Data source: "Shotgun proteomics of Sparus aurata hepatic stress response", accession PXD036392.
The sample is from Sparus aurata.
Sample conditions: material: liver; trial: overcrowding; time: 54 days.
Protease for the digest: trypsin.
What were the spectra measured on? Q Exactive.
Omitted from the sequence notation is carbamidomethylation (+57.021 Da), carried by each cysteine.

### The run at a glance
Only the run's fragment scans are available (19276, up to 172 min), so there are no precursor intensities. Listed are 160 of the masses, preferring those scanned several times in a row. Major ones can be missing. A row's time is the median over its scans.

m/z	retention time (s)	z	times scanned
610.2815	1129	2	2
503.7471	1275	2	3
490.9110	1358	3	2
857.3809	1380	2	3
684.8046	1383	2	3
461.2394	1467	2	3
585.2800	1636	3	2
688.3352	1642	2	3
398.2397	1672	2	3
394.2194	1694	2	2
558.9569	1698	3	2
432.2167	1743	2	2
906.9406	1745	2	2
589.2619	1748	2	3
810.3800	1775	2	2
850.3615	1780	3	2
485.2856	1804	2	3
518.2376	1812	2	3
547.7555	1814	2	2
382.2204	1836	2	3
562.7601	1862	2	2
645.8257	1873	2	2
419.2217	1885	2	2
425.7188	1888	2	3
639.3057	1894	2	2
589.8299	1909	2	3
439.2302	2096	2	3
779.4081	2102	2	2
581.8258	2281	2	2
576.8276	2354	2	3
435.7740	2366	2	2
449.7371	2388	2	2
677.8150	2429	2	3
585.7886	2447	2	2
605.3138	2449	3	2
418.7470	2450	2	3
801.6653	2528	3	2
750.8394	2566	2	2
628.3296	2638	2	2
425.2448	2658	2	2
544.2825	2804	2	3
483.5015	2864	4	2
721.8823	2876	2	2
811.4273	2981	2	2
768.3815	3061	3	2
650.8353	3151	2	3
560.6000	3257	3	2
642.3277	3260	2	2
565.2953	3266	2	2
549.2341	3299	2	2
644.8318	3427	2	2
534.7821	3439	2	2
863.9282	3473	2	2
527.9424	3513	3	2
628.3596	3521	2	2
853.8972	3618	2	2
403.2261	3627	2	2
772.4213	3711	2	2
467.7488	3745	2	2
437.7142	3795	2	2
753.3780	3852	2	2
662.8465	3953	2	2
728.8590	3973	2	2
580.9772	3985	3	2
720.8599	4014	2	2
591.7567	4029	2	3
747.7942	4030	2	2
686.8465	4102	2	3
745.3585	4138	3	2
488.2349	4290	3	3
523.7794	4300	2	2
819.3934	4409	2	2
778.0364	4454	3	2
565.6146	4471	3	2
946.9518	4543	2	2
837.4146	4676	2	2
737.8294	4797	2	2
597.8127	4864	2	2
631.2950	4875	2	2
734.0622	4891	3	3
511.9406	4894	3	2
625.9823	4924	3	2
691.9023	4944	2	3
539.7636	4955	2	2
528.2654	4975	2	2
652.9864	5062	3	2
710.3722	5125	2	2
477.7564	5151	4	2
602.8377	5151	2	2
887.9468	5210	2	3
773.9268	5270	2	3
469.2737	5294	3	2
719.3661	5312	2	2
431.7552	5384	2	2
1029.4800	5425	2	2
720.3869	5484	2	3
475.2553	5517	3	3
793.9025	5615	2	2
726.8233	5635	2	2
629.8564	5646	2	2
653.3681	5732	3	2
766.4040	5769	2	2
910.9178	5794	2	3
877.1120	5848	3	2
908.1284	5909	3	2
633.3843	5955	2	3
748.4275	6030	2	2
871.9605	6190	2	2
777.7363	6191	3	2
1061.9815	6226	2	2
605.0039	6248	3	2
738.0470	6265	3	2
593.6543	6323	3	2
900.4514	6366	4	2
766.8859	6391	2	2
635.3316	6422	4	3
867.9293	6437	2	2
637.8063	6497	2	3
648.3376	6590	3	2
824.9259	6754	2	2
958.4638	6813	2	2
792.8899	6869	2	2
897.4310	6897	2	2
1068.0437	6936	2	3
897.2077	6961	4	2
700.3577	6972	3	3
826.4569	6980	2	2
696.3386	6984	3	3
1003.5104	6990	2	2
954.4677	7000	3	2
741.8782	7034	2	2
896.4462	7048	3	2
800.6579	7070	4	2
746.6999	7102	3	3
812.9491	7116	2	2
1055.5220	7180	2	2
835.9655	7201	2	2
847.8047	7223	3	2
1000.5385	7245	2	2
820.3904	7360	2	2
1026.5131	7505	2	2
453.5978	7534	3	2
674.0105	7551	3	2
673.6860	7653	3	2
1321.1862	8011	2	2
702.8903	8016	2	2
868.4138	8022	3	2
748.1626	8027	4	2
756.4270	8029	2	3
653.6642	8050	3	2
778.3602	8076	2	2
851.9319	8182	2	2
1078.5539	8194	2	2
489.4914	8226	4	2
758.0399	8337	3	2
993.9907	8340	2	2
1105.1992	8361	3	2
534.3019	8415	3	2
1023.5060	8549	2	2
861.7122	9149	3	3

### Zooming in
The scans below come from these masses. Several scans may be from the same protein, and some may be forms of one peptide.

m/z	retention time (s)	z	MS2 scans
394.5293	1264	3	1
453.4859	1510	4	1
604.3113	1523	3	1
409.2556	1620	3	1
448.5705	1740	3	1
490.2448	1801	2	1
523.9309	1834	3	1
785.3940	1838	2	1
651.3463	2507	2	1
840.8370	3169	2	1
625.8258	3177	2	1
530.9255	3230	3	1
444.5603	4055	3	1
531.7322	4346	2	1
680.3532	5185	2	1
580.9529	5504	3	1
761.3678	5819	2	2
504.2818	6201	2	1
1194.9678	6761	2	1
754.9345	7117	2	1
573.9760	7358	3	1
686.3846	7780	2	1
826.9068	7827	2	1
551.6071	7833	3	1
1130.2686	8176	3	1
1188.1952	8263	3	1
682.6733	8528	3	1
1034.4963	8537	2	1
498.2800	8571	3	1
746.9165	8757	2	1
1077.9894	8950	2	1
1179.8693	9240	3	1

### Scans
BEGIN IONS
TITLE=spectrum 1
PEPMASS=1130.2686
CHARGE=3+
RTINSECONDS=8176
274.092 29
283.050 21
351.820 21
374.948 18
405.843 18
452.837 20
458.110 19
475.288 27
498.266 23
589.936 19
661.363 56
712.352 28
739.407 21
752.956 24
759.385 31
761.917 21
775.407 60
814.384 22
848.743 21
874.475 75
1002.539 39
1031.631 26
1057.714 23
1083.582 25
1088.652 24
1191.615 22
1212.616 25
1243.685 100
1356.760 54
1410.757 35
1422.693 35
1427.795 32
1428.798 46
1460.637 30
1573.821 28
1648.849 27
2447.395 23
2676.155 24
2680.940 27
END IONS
Proposed sequence: ASAGDSEPQNRPVLIIGQQAILQQVNWSQIK
Confidence in the match: 0.90
Source protein: Aminopeptidase like 1 (NPEPL1, A0A671YI76)
Assignments: 475.288 = y4; 661.363 = y5; 759.385 = b15-H2O 2+; 775.407 = y6; 874.475 = y7; 1002.539 = y8; 1243.685 = y10; 1356.760 = y11; 1410.757 = y12-NH3; 1422.693 = b14; 1427.795 = y12; 1428.798 = y12 M+1; 1648.849 = b16

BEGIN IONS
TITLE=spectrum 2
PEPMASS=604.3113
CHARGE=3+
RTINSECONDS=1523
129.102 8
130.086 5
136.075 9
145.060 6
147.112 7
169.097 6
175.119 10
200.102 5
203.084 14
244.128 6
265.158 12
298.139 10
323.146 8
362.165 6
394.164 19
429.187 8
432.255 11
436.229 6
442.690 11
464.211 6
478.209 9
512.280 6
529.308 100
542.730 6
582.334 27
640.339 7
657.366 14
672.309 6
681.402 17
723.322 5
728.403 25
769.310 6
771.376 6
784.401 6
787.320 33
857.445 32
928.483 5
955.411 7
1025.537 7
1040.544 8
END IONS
Proposed sequence: SGVYQHVSGSQVGGHAIK
Confidence in the match: 0.90
Source protein: Cathepsin B (CTSB, A0A671UWB0)
Assignments: 129.102 = y1-H2O; 130.086 = y1-NH3; 136.075 = imm Y; 145.060 = b2; 147.112 = y1; 244.128 = b3; 323.146 = int(GGHA); 429.187 = int(YQH); 582.334 = y6; 672.309 = b6; 681.402 = y7; 771.376 = b7; 784.401 = y15 2+; 1040.544 = y11
Probably co-isolated: M(ox)MVGHTNPAEAQPGTVR [z=3] - 175.119 = y1; 432.255 = y4; 529.308 = y5; 657.366 = y6; 728.403 = y7; 787.320 = b7; 857.445 = y8; 928.483 = y9; 955.411 = b9; 1025.537 = y10

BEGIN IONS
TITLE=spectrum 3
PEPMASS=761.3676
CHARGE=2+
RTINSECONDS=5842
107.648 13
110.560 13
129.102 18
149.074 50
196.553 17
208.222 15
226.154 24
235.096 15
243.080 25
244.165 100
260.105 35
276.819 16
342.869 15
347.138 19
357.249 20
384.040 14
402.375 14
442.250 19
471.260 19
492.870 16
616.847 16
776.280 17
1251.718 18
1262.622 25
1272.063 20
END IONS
Proposed sequence: MQSNSDLEM(ox)LIPK
Confidence in the match: 0.90
Source protein: glutathione transferase (gstt1a, A0A671X715)
Assignments: 129.102 = y1-H2O; 226.154 = y2-H2O; 243.080 = b2-NH3; 244.165 = y2; 260.105 = b2; 347.138 = b3; 357.249 = y3; 471.260 = int(M(ox)LIP); 1262.622 = y11

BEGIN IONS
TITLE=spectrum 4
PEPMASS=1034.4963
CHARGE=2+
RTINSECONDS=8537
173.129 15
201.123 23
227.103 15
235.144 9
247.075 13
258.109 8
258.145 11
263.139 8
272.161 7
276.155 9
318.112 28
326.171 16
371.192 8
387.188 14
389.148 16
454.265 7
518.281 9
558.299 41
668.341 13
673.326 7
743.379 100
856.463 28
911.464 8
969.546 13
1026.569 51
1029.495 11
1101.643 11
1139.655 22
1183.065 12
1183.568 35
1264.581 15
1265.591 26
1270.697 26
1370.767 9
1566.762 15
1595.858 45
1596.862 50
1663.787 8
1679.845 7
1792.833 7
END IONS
Proposed sequence: unidentified

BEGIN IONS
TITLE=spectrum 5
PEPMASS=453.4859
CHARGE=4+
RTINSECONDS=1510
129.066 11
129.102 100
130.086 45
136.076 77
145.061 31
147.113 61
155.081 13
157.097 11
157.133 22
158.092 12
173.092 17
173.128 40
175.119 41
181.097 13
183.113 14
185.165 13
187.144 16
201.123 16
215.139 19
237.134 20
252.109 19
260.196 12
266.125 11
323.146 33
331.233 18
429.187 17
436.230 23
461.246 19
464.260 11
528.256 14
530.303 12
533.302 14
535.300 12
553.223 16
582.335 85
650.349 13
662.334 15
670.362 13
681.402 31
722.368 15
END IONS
The same neutral mass as scan 2, in a different charge state and at about the same time. Recurring here: that scan's b2, y1, y6 and y7.
Proposed sequence: SGVYQHVSGSQVGGHAIK
Confidence in the match: 0.90
Source protein: Cathepsin B (CTSB, A0A671UWB0)
Assignments: 129.102 = y1-H2O; 130.086 = y1-NH3; 136.076 = imm Y; 145.061 = b2; 147.113 = y1; 252.109 = int(GGH); 260.196 = y2; 266.125 = int(GHA); 323.146 = int(GGHA); 331.233 = y3; 429.187 = int(YQH); 528.256 = int(VYQH); 582.335 = y6; 681.402 = y7

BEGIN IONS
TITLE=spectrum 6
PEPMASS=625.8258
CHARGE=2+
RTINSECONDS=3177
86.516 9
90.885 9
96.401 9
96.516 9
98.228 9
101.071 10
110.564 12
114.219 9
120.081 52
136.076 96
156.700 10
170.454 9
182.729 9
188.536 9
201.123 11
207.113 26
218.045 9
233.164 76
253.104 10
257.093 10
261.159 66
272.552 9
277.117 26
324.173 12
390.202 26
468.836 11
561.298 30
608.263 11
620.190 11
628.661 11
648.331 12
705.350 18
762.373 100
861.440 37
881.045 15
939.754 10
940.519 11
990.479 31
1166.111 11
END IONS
Proposed sequence: LFEVGGSPSTTR
Confidence in the match: 0.90
Source protein: Serine/threonine-protein phosphatase (LOC115592682, A0A671XG56)
Assignments: 120.081 = imm F; 233.164 = a2; 261.159 = b2; 277.117 = int(FE); 390.202 = b3; 561.298 = y5; 648.331 = y6; 705.350 = y7; 762.373 = y8; 861.440 = y9; 990.479 = y10

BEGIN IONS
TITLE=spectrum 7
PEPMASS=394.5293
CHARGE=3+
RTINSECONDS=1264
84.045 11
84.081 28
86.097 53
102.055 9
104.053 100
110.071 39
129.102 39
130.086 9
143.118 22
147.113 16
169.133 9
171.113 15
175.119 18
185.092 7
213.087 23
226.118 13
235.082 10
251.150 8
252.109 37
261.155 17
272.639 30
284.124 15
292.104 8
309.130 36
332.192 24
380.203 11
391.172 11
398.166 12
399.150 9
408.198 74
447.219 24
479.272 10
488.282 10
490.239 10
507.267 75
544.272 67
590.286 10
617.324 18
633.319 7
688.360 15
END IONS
Proposed sequence: NHGVVMPDANK
Confidence in the match: 0.99
Source protein: Methylmalonate-semialdehyde/malonate-semialdehyde dehydrogenase [acylating], mitochondrial (ALDH6A1, A0A671UE45)
Assignments: 84.081 = imm K-NH3; 104.053 = imm M; 110.071 = imm H; 129.102 = y1-H2O; 130.086 = y1-NH3; 147.113 = y1; 185.092 = int(PD-CO); 213.087 = int(PD); 235.082 = b2-NH3; 252.109 = b2; 261.155 = y2; 272.639 = y5 2+; 284.124 = int(PDA); 292.104 = b3-NH3; 309.130 = b3; 332.192 = y3; 380.203 = a4; 391.172 = b4-NH3; 398.166 = int(PDAN); 408.198 = b4; 447.219 = y4; 479.272 = a5; 490.239 = b5-NH3; 507.267 = b5; 544.272 = y5

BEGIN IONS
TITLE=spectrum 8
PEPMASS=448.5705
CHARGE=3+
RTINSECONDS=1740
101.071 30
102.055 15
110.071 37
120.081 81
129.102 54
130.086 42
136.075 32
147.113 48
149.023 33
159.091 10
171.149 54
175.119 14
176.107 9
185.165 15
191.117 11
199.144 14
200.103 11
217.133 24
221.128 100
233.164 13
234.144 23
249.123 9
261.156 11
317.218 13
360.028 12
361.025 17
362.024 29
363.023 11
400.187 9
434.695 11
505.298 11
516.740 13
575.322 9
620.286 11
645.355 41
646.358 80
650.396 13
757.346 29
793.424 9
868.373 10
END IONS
Proposed sequence: VVIFQHEQESK
Confidence in the match: 0.99
Source protein: Serine/threonine-protein phosphatase 2A 55 kDa regulatory subunit B (PPP2R2D, A0A671UZX2)
Assignments: 101.071 = imm Q; 102.055 = imm E; 110.071 = imm H; 120.081 = imm F; 129.102 = y1-H2O; 130.086 = y1-NH3; 147.113 = y1; 171.149 = a2; 199.144 = b2; 234.144 = y2; 434.695 = y7-NH3 2+; 516.740 = y8 2+; 620.286 = y5; 757.346 = y6; 868.373 = y7-NH3

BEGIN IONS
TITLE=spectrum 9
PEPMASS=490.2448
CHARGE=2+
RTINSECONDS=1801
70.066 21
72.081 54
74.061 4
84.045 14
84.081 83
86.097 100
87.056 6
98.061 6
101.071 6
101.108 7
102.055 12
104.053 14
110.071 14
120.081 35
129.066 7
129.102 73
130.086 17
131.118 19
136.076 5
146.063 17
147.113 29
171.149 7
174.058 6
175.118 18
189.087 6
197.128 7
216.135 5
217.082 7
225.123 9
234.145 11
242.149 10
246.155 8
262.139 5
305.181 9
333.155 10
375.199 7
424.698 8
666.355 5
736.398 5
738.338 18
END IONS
Proposed sequence: IQSFEEAR
Confidence in the match: 0.55
Competing matches: anything else [0.45]
Source protein: Serine/threonine-protein phosphatase (LOC115592682, A0A671XG56), if the peptide is right
Assignments: 84.045 = imm E-H2O; 86.097 = imm L/I; 101.071 = imm Q; 102.055 = imm E; 120.081 = imm F; 175.118 = y1; 225.123 = b2-NH3; 242.149 = b2; 246.155 = y2; 375.199 = y3; 424.698 = y7-H2O 2+; 738.338 = y6

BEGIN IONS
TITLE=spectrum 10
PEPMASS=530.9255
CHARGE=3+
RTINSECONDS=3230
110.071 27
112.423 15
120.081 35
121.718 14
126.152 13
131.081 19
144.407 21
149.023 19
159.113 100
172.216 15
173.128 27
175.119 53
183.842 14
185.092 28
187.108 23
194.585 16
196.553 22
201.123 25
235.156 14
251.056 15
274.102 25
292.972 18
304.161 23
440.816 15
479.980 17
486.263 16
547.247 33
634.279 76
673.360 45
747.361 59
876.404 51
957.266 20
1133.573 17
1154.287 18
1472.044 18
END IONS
Proposed sequence: SVTEQGLELSNEER
Confidence in the match: 0.98
Source protein: Tyrosine 3-monooxygenase/tryptophan 5-monooxygenase activation protein beta (YWHAB, A0A671UQC4)
Assignments: 159.113 = a2; 173.128 = int(VT-CO); 175.119 = y1; 187.108 = b2; 201.123 = int(VT); 304.161 = y2; 547.247 = y4; 634.279 = y5; 747.361 = y6; 876.404 = y7

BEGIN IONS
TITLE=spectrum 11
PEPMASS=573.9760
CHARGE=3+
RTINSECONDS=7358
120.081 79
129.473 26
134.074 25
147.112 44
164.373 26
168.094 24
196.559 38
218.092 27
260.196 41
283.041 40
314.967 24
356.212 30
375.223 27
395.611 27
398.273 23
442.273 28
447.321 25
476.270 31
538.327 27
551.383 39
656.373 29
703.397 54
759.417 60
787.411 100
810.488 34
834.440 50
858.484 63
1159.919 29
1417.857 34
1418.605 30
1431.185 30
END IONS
Proposed sequence: IDRLTGMVMNLTDLK
Confidence in the match: 0.99
Source protein: 6-pyruvoyl tetrahydrobiopterin synthase (PTS, A0A671V752)
Assignments: 147.112 = y1; 260.196 = y2; 375.223 = y3; 476.270 = y4; 656.373 = b6; 703.397 = y6; 759.417 = a7; 787.411 = b7; 834.440 = y7

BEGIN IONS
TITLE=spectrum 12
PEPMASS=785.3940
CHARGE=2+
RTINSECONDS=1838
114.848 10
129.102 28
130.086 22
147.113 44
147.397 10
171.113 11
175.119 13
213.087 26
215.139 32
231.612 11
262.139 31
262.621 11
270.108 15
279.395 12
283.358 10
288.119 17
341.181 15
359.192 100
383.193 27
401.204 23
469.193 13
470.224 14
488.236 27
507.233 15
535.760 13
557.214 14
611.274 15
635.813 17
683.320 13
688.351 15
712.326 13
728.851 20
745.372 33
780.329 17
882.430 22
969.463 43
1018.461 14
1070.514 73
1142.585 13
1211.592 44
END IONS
Proposed sequence: LGETVTSHGSIEPDK
Confidence in the match: 0.99
Source protein: Glycylpeptide N-tetradecanoyltransferase (NMT1, A0A671W3B6)
Assignments: 129.102 = y1-H2O; 130.086 = y1-NH3; 147.113 = y1; 171.113 = b2; 213.087 = int(PD); 262.139 = y2; 270.108 = int(GET-H2O); 288.119 = int(GET); 341.181 = y3-H2O; 359.192 = y3; 383.193 = b4-H2O; 401.204 = b4; 470.224 = y4-H2O; 488.236 = y4; 535.760 = y10 2+; 635.813 = y12 2+; 688.351 = b7; 728.851 = y14 2+; 745.372 = y7; 882.430 = b9; 969.463 = b10; 1070.514 = y10; 1211.592 = b12

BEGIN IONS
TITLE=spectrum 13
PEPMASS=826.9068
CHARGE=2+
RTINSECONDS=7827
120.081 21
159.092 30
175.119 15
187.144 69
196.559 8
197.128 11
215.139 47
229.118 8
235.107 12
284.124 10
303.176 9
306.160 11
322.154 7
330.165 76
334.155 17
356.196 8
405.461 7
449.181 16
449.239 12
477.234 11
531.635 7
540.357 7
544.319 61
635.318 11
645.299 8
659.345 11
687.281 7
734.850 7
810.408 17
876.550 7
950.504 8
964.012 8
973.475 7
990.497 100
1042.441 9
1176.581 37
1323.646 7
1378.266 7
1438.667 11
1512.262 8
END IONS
Proposed sequence: TLDFWYPADLQQR
Confidence in the match: 0.99
Source protein: glutathione transferase (gstt1b, A0A671UWT7)
Assignments: 120.081 = imm F; 159.092 = imm W; 175.119 = y1; 187.144 = a2; 197.128 = b2-H2O; 215.139 = b2; 229.118 = int(LD); 284.124 = int(PAD); 303.176 = y2; 306.160 = int(FW-CO); 330.165 = b3; 334.155 = int(FW); 449.181 = int(DFW); 449.239 = a4; 477.234 = b4; 544.319 = y4; 645.299 = b5-H2O; 659.345 = y5; 810.408 = y7-NH3; 973.475 = y8-NH3; 990.497 = y8; 1176.581 = y9; 1323.646 = y10; 1438.667 = y11

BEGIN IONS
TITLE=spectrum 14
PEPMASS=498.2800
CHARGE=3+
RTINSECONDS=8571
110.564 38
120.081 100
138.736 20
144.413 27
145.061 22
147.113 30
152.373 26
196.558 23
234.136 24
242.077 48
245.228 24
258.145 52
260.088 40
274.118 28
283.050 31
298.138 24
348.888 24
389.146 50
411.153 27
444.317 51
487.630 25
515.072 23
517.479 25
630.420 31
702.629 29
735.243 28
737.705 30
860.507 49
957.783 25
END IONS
Proposed sequence: DGSFILTESVAILK
Confidence in the match: 0.90
Source protein: glutathione transferase (gstt1a, A0A671X715)
Assignments: 120.081 = imm F; 145.061 = a2; 147.113 = y1; 242.077 = b3-H2O; 258.145 = int(SVA); 260.088 = b3; 389.146 = b4-H2O; 444.317 = y4; 630.420 = y6; 860.507 = y8

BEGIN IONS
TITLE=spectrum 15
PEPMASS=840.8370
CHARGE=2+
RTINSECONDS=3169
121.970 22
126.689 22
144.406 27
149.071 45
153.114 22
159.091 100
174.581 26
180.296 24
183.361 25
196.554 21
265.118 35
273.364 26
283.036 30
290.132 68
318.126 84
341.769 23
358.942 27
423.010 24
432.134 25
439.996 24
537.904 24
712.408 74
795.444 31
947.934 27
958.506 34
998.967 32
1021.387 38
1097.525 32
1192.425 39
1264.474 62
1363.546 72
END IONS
Proposed sequence: WMVGGEDENEEEEK
Confidence in the match: 0.60
Competing matches: anything else [0.40]
Source protein: LLGL scribble cell polarity complex component 2 (LLGL2, A0A671VEN7), if the peptide is right
Assignments: 159.091 = imm W; 290.132 = a2; 318.126 = b2; 1021.387 = y8; 1264.474 = y11; 1363.546 = y12

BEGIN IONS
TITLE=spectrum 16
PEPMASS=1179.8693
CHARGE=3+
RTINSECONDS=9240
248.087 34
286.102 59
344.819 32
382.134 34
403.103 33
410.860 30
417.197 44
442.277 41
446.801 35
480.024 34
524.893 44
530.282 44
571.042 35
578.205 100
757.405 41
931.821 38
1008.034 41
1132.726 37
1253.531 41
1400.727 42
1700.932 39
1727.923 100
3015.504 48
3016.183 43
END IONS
Proposed sequence: DSTLIMQLLRDNLTLWTSENQGDEGETGDGDN
Confidence in the match: 0.90
Source protein: Tyrosine 3-monooxygenase/tryptophan 5-monooxygenase activation protein beta (YWHAB, A0A671UQC4)
Assignments: 248.087 = y2; 286.102 = b3-H2O; 417.197 = b4; 530.282 = b5; 578.205 = y6; 757.405 = b13 2+; 1008.034 = b17 2+; 1400.727 = b12; 1727.923 = b15

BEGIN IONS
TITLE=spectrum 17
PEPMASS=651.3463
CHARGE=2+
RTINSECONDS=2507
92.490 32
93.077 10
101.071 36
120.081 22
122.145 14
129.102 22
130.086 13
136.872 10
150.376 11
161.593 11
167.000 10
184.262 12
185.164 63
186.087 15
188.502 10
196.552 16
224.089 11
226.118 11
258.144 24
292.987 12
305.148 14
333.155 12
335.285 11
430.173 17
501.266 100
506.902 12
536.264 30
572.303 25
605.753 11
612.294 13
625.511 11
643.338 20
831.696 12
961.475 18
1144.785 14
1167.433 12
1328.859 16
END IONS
Proposed sequence: LVQGFNAAPQEK
Confidence in the match: 0.90
Source protein: MMS19 nucleotide excision repair protein (MMS19, A0A671TTN8)
Assignments: 101.071 = imm Q; 120.081 = imm F; 129.102 = y1-H2O; 130.086 = y1-NH3; 185.164 = a2; 186.087 = int(QG); 226.118 = int(PQ); 258.144 = y2-H2O; 333.155 = int(QGF); 501.266 = y4; 536.264 = y10-H2O 2+; 572.303 = y5; 643.338 = y6; 961.475 = y9

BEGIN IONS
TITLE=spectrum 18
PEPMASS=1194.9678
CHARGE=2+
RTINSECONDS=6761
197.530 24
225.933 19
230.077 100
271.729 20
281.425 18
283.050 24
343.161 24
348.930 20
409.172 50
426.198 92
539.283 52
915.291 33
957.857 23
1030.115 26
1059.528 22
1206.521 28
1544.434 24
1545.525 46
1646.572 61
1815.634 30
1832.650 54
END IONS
Proposed sequence: DNLTLWTSENQGDEGETGDGDN + a sodium ion in place of a proton (+21.982 Da) (site open)
Confidence in the match: 0.40
Competing matches: anything else [0.60]
Source protein: Tyrosine 3-monooxygenase/tryptophan 5-monooxygenase activation protein beta (YWHAB, A0A671UQC4), if the peptide is right
Assignments: 230.077 = b2; 343.161 = b3; 426.198 = b4-H2O; 539.283 = b5-H2O; 915.291 = y9; 1545.525 = y15; 1646.572 = y16; 1815.634 = y17-NH3; 1832.650 = y17

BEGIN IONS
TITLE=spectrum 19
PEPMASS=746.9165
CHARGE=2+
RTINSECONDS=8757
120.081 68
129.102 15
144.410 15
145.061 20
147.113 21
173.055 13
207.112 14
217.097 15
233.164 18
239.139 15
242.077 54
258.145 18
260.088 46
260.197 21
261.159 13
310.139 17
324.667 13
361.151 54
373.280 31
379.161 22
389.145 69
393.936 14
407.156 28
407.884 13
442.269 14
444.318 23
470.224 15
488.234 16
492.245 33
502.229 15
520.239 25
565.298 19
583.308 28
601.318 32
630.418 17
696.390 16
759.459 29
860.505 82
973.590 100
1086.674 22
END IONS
The same neutral mass as scan 14, at another charge, but 3 min later. Recurring here: scan 14's b3, y1, y4, y6 and y8.
Proposed sequence: DGSFILTESVAILK
Confidence in the match: 0.99
Source protein: glutathione transferase (gstt1a, A0A671X715)
Assignments: 120.081 = imm F; 129.102 = y1-H2O; 145.061 = a2; 147.113 = y1; 173.055 = b2; 233.164 = int(FI-CO); 242.077 = b3-H2O; 258.145 = int(SVA); 260.088 = b3; 260.197 = y2; 261.159 = int(FI); 373.280 = y3; 379.161 = a4; 389.145 = b4-H2O; 407.156 = b4; 444.318 = y4; 492.245 = a5; 502.229 = b5-H2O; 520.239 = b5; 630.418 = y6; 759.459 = y7; 860.505 = y8; 973.590 = y9; 1086.674 = y10

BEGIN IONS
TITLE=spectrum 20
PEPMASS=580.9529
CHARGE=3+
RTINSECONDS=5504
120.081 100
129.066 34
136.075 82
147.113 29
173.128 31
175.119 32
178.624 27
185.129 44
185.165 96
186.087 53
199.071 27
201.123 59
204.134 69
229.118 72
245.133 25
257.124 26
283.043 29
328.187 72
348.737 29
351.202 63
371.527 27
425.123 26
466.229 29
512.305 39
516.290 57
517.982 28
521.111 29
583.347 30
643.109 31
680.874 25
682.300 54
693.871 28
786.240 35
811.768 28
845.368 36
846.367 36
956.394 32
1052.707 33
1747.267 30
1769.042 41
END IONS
Proposed sequence: LVDLAAGQQYSEDFGK
Confidence in the match: 0.98
Source protein: glutathione transferase (gstt1a, A0A671X715)
Assignments: 120.081 = imm F; 129.066 = int(AG); 136.075 = imm Y; 147.113 = y1; 185.129 = int(LA); 185.165 = a2; 186.087 = int(GQ); 201.123 = int(DL-CO); 204.134 = y2; 229.118 = int(DL); 257.124 = int(QQ); 328.187 = b3; 351.202 = y3; 466.229 = y4; 512.305 = b5; 583.347 = b6; 682.300 = y6; 845.368 = y7; 846.367 = y7 M+1; 956.394 = y8-NH3

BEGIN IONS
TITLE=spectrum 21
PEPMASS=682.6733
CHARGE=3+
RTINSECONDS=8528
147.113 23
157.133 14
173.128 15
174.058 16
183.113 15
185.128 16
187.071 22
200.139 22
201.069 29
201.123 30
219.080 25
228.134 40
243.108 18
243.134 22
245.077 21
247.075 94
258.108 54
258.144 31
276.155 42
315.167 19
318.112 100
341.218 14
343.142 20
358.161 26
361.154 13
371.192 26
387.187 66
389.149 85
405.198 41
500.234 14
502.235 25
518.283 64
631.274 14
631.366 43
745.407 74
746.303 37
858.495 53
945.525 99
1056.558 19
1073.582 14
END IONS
Proposed sequence: MDAAIEDLNQSLNLLEEK
Confidence in the match: 0.99
Source protein: glutathione transferase (gstt1a, A0A671X715)
Assignments: 147.113 = y1; 157.133 = int(AI-CO); 173.128 = int(SL-CO); 183.113 = int(SL-H2O); 185.128 = int(AI); 187.071 = int(DA); 200.139 = int(LN-CO); 201.123 = int(SL); 219.080 = a2; 228.134 = int(LN); 243.108 = int(NQ); 243.134 = int(IE); 245.077 = int(ED); 247.075 = b2; 258.108 = int(DAA); 258.144 = y2-H2O; 276.155 = y2; 315.167 = int(SLN); 318.112 = b3; 341.218 = int(LNL); 358.161 = int(IED); 361.154 = a4; 371.192 = int(DAAI); 387.187 = y3-H2O; 389.149 = b4; 405.198 = y3; 502.235 = b5; 518.283 = y4; 631.274 = b6; 631.366 = y5; 745.407 = y6; 746.303 = b7; 858.495 = y7; 945.525 = y8; 1056.558 = y9-NH3; 1073.582 = y9

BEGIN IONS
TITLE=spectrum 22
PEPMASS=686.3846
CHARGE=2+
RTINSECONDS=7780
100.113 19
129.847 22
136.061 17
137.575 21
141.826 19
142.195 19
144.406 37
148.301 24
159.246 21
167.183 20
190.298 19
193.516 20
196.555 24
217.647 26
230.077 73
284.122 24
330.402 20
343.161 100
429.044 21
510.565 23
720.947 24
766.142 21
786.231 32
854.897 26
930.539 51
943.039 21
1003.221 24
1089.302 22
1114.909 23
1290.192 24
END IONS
Proposed sequence: NDLVPAFQNLLK
Confidence in the match: 0.90
Source protein: Protein phosphatase 2, regulatory subunit A, beta b (PPP2R1B, A0A671WF64)
Assignments: 230.077 = b2; 343.161 = b3; 930.539 = y8

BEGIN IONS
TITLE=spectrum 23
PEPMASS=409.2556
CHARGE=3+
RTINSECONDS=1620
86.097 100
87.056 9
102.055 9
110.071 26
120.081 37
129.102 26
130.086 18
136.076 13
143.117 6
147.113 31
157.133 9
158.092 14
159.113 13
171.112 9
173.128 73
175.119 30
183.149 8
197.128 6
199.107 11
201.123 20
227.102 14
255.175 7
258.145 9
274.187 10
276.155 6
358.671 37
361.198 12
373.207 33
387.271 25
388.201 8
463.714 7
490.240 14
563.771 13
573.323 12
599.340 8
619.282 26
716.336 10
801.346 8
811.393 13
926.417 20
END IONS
Proposed sequence: KKPSLVSLPEK
Confidence in the match: 0.90
Competing matches: AVLLSGAKLPEK [0.10]
Source protein: Regulator of chromosome condensation 1 (RCC1, A0A671W5U6)
Assignments, assuming the first: 86.097 = imm L/I; 102.055 = imm E; 129.102 = b2 2+; 130.086 = y1-NH3; 147.113 = y1; 258.145 = y2-H2O; 276.155 = y2; 373.207 = y3; 573.323 = y5

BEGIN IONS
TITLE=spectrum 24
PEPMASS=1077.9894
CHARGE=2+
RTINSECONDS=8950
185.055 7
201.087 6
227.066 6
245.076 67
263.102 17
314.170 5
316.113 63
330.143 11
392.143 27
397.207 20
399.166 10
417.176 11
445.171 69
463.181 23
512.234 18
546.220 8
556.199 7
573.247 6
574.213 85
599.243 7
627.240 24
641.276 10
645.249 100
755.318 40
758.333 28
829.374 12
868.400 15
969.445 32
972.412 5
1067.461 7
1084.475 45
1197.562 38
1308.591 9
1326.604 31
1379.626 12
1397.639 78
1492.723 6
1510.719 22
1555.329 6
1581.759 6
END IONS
Proposed sequence: (pyro)-QAFDEAIAELDTLNEDSYK
Confidence in the match: 0.99
Source protein: Tyrosine 3-monooxygenase/tryptophan 5-monooxygenase activation protein beta (YWHAB, A0A671UQC4)
Assignments: 201.087 = int(EA); 227.066 = int(DE-H2O); 245.076 = int(DE); 263.102 = int(FD); 314.170 = int(EAI); 316.113 = int(DEA); 330.143 = b3; 392.143 = int(FDE); 397.207 = y3; 417.176 = a4; 445.171 = b4; 463.181 = int(AFDE); 512.234 = y4; 546.220 = a5; 556.199 = b5-H2O; 574.213 = b5; 627.240 = b6-H2O; 641.276 = y5; 645.249 = b6; 755.318 = y6; 758.333 = b7; 829.374 = b8; 868.400 = y7; 969.445 = y8; 1084.475 = y9; 1197.562 = y10; 1308.591 = y11-H2O; 1326.604 = y11; 1379.626 = y12-H2O; 1397.639 = y12; 1492.723 = y13-H2O; 1510.719 = y13; 1581.759 = y14

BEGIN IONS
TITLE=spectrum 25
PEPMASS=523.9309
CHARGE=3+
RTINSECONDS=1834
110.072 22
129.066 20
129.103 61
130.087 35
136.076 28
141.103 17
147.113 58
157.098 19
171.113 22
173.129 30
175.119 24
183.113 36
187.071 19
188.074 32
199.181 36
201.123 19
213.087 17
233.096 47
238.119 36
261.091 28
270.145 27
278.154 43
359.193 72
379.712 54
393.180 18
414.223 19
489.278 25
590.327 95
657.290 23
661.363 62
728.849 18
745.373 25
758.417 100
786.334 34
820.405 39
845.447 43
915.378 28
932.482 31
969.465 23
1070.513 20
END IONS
The same neutral mass as scan 12, at another charge and at about the same time. The peaks in common include scan 12's b2, b10, y1, y3, y7, y10 and y14 2+.
Proposed sequence: LGETVTSHGSIEPDK
Confidence in the match: 0.99
Source protein: Glycylpeptide N-tetradecanoyltransferase (NMT1, A0A671W3B6)
Assignments: 110.072 = imm H; 129.103 = y1-H2O; 130.087 = y1-NH3; 147.113 = y1; 171.113 = b2; 359.193 = y3; 728.849 = y14 2+; 745.373 = y7; 969.465 = b10; 1070.513 = y10
Probably co-isolated: MEETYDMK [z=2] - 261.091 = b2; 278.154 = y2; 393.180 = y3; 657.290 = y5; 786.334 = y6; 915.378 = y7

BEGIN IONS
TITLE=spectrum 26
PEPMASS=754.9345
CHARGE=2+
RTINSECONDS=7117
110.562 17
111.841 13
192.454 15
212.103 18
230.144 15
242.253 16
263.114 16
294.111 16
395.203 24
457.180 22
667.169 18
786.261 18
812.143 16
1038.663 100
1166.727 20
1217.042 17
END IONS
Proposed sequence: GPGMGAPLVTVALVAR
Confidence in the match: 0.60
Competing matches: anything else [0.40]
Source protein: N(6)-L-threonylcarbamoyladenine synthase (OSGEP, A0A671VPK1), if the peptide is right
Assignments: 212.103 = b3; 1038.663 = y10; 1166.727 = y12

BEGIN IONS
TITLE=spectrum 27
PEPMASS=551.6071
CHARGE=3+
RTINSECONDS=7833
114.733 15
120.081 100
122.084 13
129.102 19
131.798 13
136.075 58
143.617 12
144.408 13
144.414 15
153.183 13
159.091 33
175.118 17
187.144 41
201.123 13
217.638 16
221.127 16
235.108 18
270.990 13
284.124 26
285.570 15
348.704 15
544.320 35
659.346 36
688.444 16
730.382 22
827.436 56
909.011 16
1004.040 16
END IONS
The same neutral mass as scan 13, at another charge and at about the same time. Shared peaks include scan 13's y1, y4 and y5.
Proposed sequence: TLDFWYPADLQQR
Confidence in the match: 0.90
Source protein: glutathione transferase (gstt1b, A0A671UWT7)
Assignments: 120.081 = imm F; 136.075 = imm Y; 159.091 = imm W; 175.118 = y1; 187.144 = a2; 284.124 = int(PAD); 544.320 = y4; 659.346 = y5; 730.382 = y6; 827.436 = y7

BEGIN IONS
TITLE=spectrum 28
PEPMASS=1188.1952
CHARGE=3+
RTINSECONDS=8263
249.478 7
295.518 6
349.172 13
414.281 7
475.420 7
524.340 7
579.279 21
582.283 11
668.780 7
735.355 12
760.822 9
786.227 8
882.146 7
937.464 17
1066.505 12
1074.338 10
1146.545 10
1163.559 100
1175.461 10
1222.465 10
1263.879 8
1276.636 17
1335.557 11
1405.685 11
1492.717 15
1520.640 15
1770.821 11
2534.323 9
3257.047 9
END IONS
Proposed sequence: LIDDYGGDDEELAGGMAAGGYSELPEGTSIMVDSK
Confidence in the match: 0.90
Source protein: Purine rich element binding protein B (PURB, A0A671TQU0)
Assignments: 349.172 = y3; 579.279 = y5; 582.283 = y11 2+; 937.464 = y9; 1066.505 = y10; 1163.559 = y11; 1222.465 = b11; 1276.636 = y12; 1335.557 = b12; 1405.685 = y13; 1492.717 = y14; 1520.640 = b15

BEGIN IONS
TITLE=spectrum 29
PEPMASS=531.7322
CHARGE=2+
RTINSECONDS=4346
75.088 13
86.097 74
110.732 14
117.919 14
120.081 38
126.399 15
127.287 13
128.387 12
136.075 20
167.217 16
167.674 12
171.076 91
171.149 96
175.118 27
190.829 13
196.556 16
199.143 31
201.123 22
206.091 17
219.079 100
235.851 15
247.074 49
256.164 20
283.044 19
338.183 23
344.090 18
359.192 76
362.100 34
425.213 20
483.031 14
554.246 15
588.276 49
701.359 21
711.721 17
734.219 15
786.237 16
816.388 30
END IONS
Proposed sequence: DMDIYSYR
Confidence in the match: 0.99
Source protein: Methylmalonate-semialdehyde/malonate-semialdehyde dehydrogenase [acylating], mitochondrial (ALDH6A1, A0A671UE45)
Assignments: 86.097 = imm L/I; 136.075 = imm Y; 175.118 = y1; 219.079 = a2; 247.074 = b2; 338.183 = y2; 344.090 = b3-H2O; 362.100 = b3; 425.213 = y3; 588.276 = y4; 701.359 = y5; 816.388 = y6

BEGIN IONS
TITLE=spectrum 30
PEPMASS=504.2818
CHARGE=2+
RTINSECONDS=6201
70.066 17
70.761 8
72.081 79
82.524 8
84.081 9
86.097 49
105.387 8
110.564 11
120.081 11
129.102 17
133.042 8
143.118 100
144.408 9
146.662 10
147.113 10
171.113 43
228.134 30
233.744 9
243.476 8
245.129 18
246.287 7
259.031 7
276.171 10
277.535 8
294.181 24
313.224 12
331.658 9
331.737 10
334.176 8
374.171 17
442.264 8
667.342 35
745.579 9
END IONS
Proposed sequence: AVGIPFEFK
Confidence in the match: 0.99
Source protein: glutathione transferase (gstt1a, A0A671X715)
Assignments: 70.066 = imm P; 72.081 = imm V; 84.081 = imm K-NH3; 86.097 = imm L/I; 120.081 = imm F; 129.102 = y1-H2O; 143.118 = a2; 147.113 = y1; 171.113 = b2; 228.134 = b3; 245.129 = int(PF); 276.171 = y2-H2O; 294.181 = y2; 334.176 = y5 2+; 374.171 = int(PFE); 667.342 = y5

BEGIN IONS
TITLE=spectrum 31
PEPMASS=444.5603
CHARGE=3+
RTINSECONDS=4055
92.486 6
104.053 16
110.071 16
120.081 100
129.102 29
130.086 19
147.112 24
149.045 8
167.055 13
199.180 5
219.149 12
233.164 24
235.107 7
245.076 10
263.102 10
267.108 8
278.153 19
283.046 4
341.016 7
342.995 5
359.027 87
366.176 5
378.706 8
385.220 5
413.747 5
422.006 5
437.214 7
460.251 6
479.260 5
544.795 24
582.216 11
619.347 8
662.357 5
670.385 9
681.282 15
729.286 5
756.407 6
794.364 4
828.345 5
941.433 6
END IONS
Proposed sequence: LFDEAHEVIMK
Confidence in the match: 0.99
Source protein: glutathione transferase (gstt1a, A0A671X715)
Assignments: 104.053 = imm M; 110.071 = imm H; 120.081 = imm F; 129.102 = y1-H2O; 130.086 = y1-NH3; 147.112 = y1; 233.164 = a2; 235.107 = int(FD-CO); 245.076 = int(DE); 263.102 = int(FD); 267.108 = int(HE); 278.153 = y2; 366.176 = int(HEV); 378.706 = y6 2+; 437.214 = int(AHEV); 479.260 = int(HEVI); 619.347 = y5; 756.407 = y6; 941.433 = b8

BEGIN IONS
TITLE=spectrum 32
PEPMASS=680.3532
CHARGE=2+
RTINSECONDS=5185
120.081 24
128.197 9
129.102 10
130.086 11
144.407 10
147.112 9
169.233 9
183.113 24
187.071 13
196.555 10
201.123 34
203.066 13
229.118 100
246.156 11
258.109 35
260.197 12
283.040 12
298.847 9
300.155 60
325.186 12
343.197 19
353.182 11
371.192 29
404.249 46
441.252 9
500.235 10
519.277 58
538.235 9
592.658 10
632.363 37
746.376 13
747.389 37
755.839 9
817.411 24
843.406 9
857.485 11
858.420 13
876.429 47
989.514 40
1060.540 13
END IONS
Proposed sequence: LDAALEDLN(deam)GSLK
Confidence in the match: 0.99
Source protein: glutathione transferase (gstt1b, A0A671UWT7)
Assignments: 129.102 = y1-H2O; 130.086 = y1-NH3; 147.112 = y1; 187.071 = int(DA); 201.123 = a2; 229.118 = b2; 258.109 = int(DAA); 260.197 = y2; 300.155 = b3; 343.197 = a4; 353.182 = b4-H2O; 371.192 = b4; 404.249 = y4; 519.277 = y5; 632.363 = y6; 747.389 = y7; 858.420 = y8-H2O; 876.429 = y8; 989.514 = y9

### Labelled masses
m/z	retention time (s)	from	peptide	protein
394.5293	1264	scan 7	NHGVVMPDANK	ALDH6A1
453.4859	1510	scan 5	SGVYQHVSGSQVGGHAIK	CTSB
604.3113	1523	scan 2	SGVYQHVSGSQVGGHAIK	CTSB
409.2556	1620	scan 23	KKPSLVSLPEK	RCC1
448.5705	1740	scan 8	VVIFQHEQESK	PPP2R2D
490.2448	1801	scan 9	IQSFEEAR (uncertain)	Serine/threonine-protein phosphatase (A0A671XG56), if the peptide is right
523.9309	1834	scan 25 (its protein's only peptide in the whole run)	LGETVTSHGSIEPDK	NMT1 (rests on one peptide)
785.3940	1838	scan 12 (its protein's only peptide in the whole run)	LGETVTSHGSIEPDK	NMT1 (rests on one peptide)
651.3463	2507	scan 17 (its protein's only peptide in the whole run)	LVQGFNAAPQEK	MMS19 (rests on one peptide)
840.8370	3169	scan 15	WMVGGEDENEEEEK (uncertain)	LLGL2, if the peptide is right
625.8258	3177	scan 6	LFEVGGSPSTTR	Serine/threonine-protein phosphatase (A0A671XG56)
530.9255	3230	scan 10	SVTEQGLELSNEER	YWHAB
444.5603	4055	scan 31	LFDEAHEVIMK	gstt1a
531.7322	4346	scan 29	DMDIYSYR	ALDH6A1
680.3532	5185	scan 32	LDAALEDLN(deam)GSLK	gstt1b
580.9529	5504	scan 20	LVDLAAGQQYSEDFGK	gstt1a
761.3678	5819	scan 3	MQSNSDLEM(ox)LIPK	gstt1a
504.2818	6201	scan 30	AVGIPFEFK	gstt1a
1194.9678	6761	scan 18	DNLTLWTSENQGDEGETGDGDN and a sodium ion in place of a proton (+21.982 Da), position not fixed by the fragments (only a guess)	YWHAB, if the peptide is right
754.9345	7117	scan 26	GPGMGAPLVTVALVAR (uncertain)	OSGEP, if the peptide is right
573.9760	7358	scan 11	IDRLTGMVMNLTDLK	PTS
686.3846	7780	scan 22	NDLVPAFQNLLK	PPP2R1B
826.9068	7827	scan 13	TLDFWYPADLQQR	gstt1b
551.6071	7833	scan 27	TLDFWYPADLQQR	gstt1b
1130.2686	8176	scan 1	ASAGDSEPQNRPVLIIGQQAILQQVNWSQIK	NPEPL1
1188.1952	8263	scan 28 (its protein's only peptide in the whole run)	LIDDYGGDDEELAGGMAAGGYSELPEGTSIMVDSK	PURB (rests on one peptide)
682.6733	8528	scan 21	MDAAIEDLNQSLNLLEEK	gstt1a
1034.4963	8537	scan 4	no label	-
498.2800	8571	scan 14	DGSFILTESVAILK	gstt1a
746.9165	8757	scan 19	DGSFILTESVAILK	gstt1a
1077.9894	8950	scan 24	(pyro)-QAFDEAIAELDTLNEDSYK	YWHAB
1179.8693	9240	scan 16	DSTLIMQLLRDNLTLWTSENQGDEGETGDGDN	YWHAB

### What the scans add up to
- Scans 3, 14, 19, 20, 21, 30 and 31: 6 peptides of glutathione transferase (gstt1a, A0A671X715). These scans cover residues 61-85, 97-110, 173-190, 246-256 and 264-276 of its 282 residues.
- Scans 7 and 29: 2 peptides of Methylmalonate-semialdehyde/malonate-semialdehyde dehydrogenase [acylating], mitochondrial (ALDH6A1, A0A671UE45). These scans cover residues 156-163 and 278-288 of its 525 residues.
- Scans 10, 16 and 24: 3 peptides of Tyrosine 3-monooxygenase/tryptophan 5-monooxygenase activation protein beta (YWHAB, A0A671UQC4). These scans cover residues 28-41 and 194-244 of its 244 residues. Scan 18 may belong here too.
- Scans 13, 27 and 32: 2 peptides of glutathione transferase (gstt1b, A0A671UWT7). These scans cover residues 80-92 and 133-145 of its 241 residues.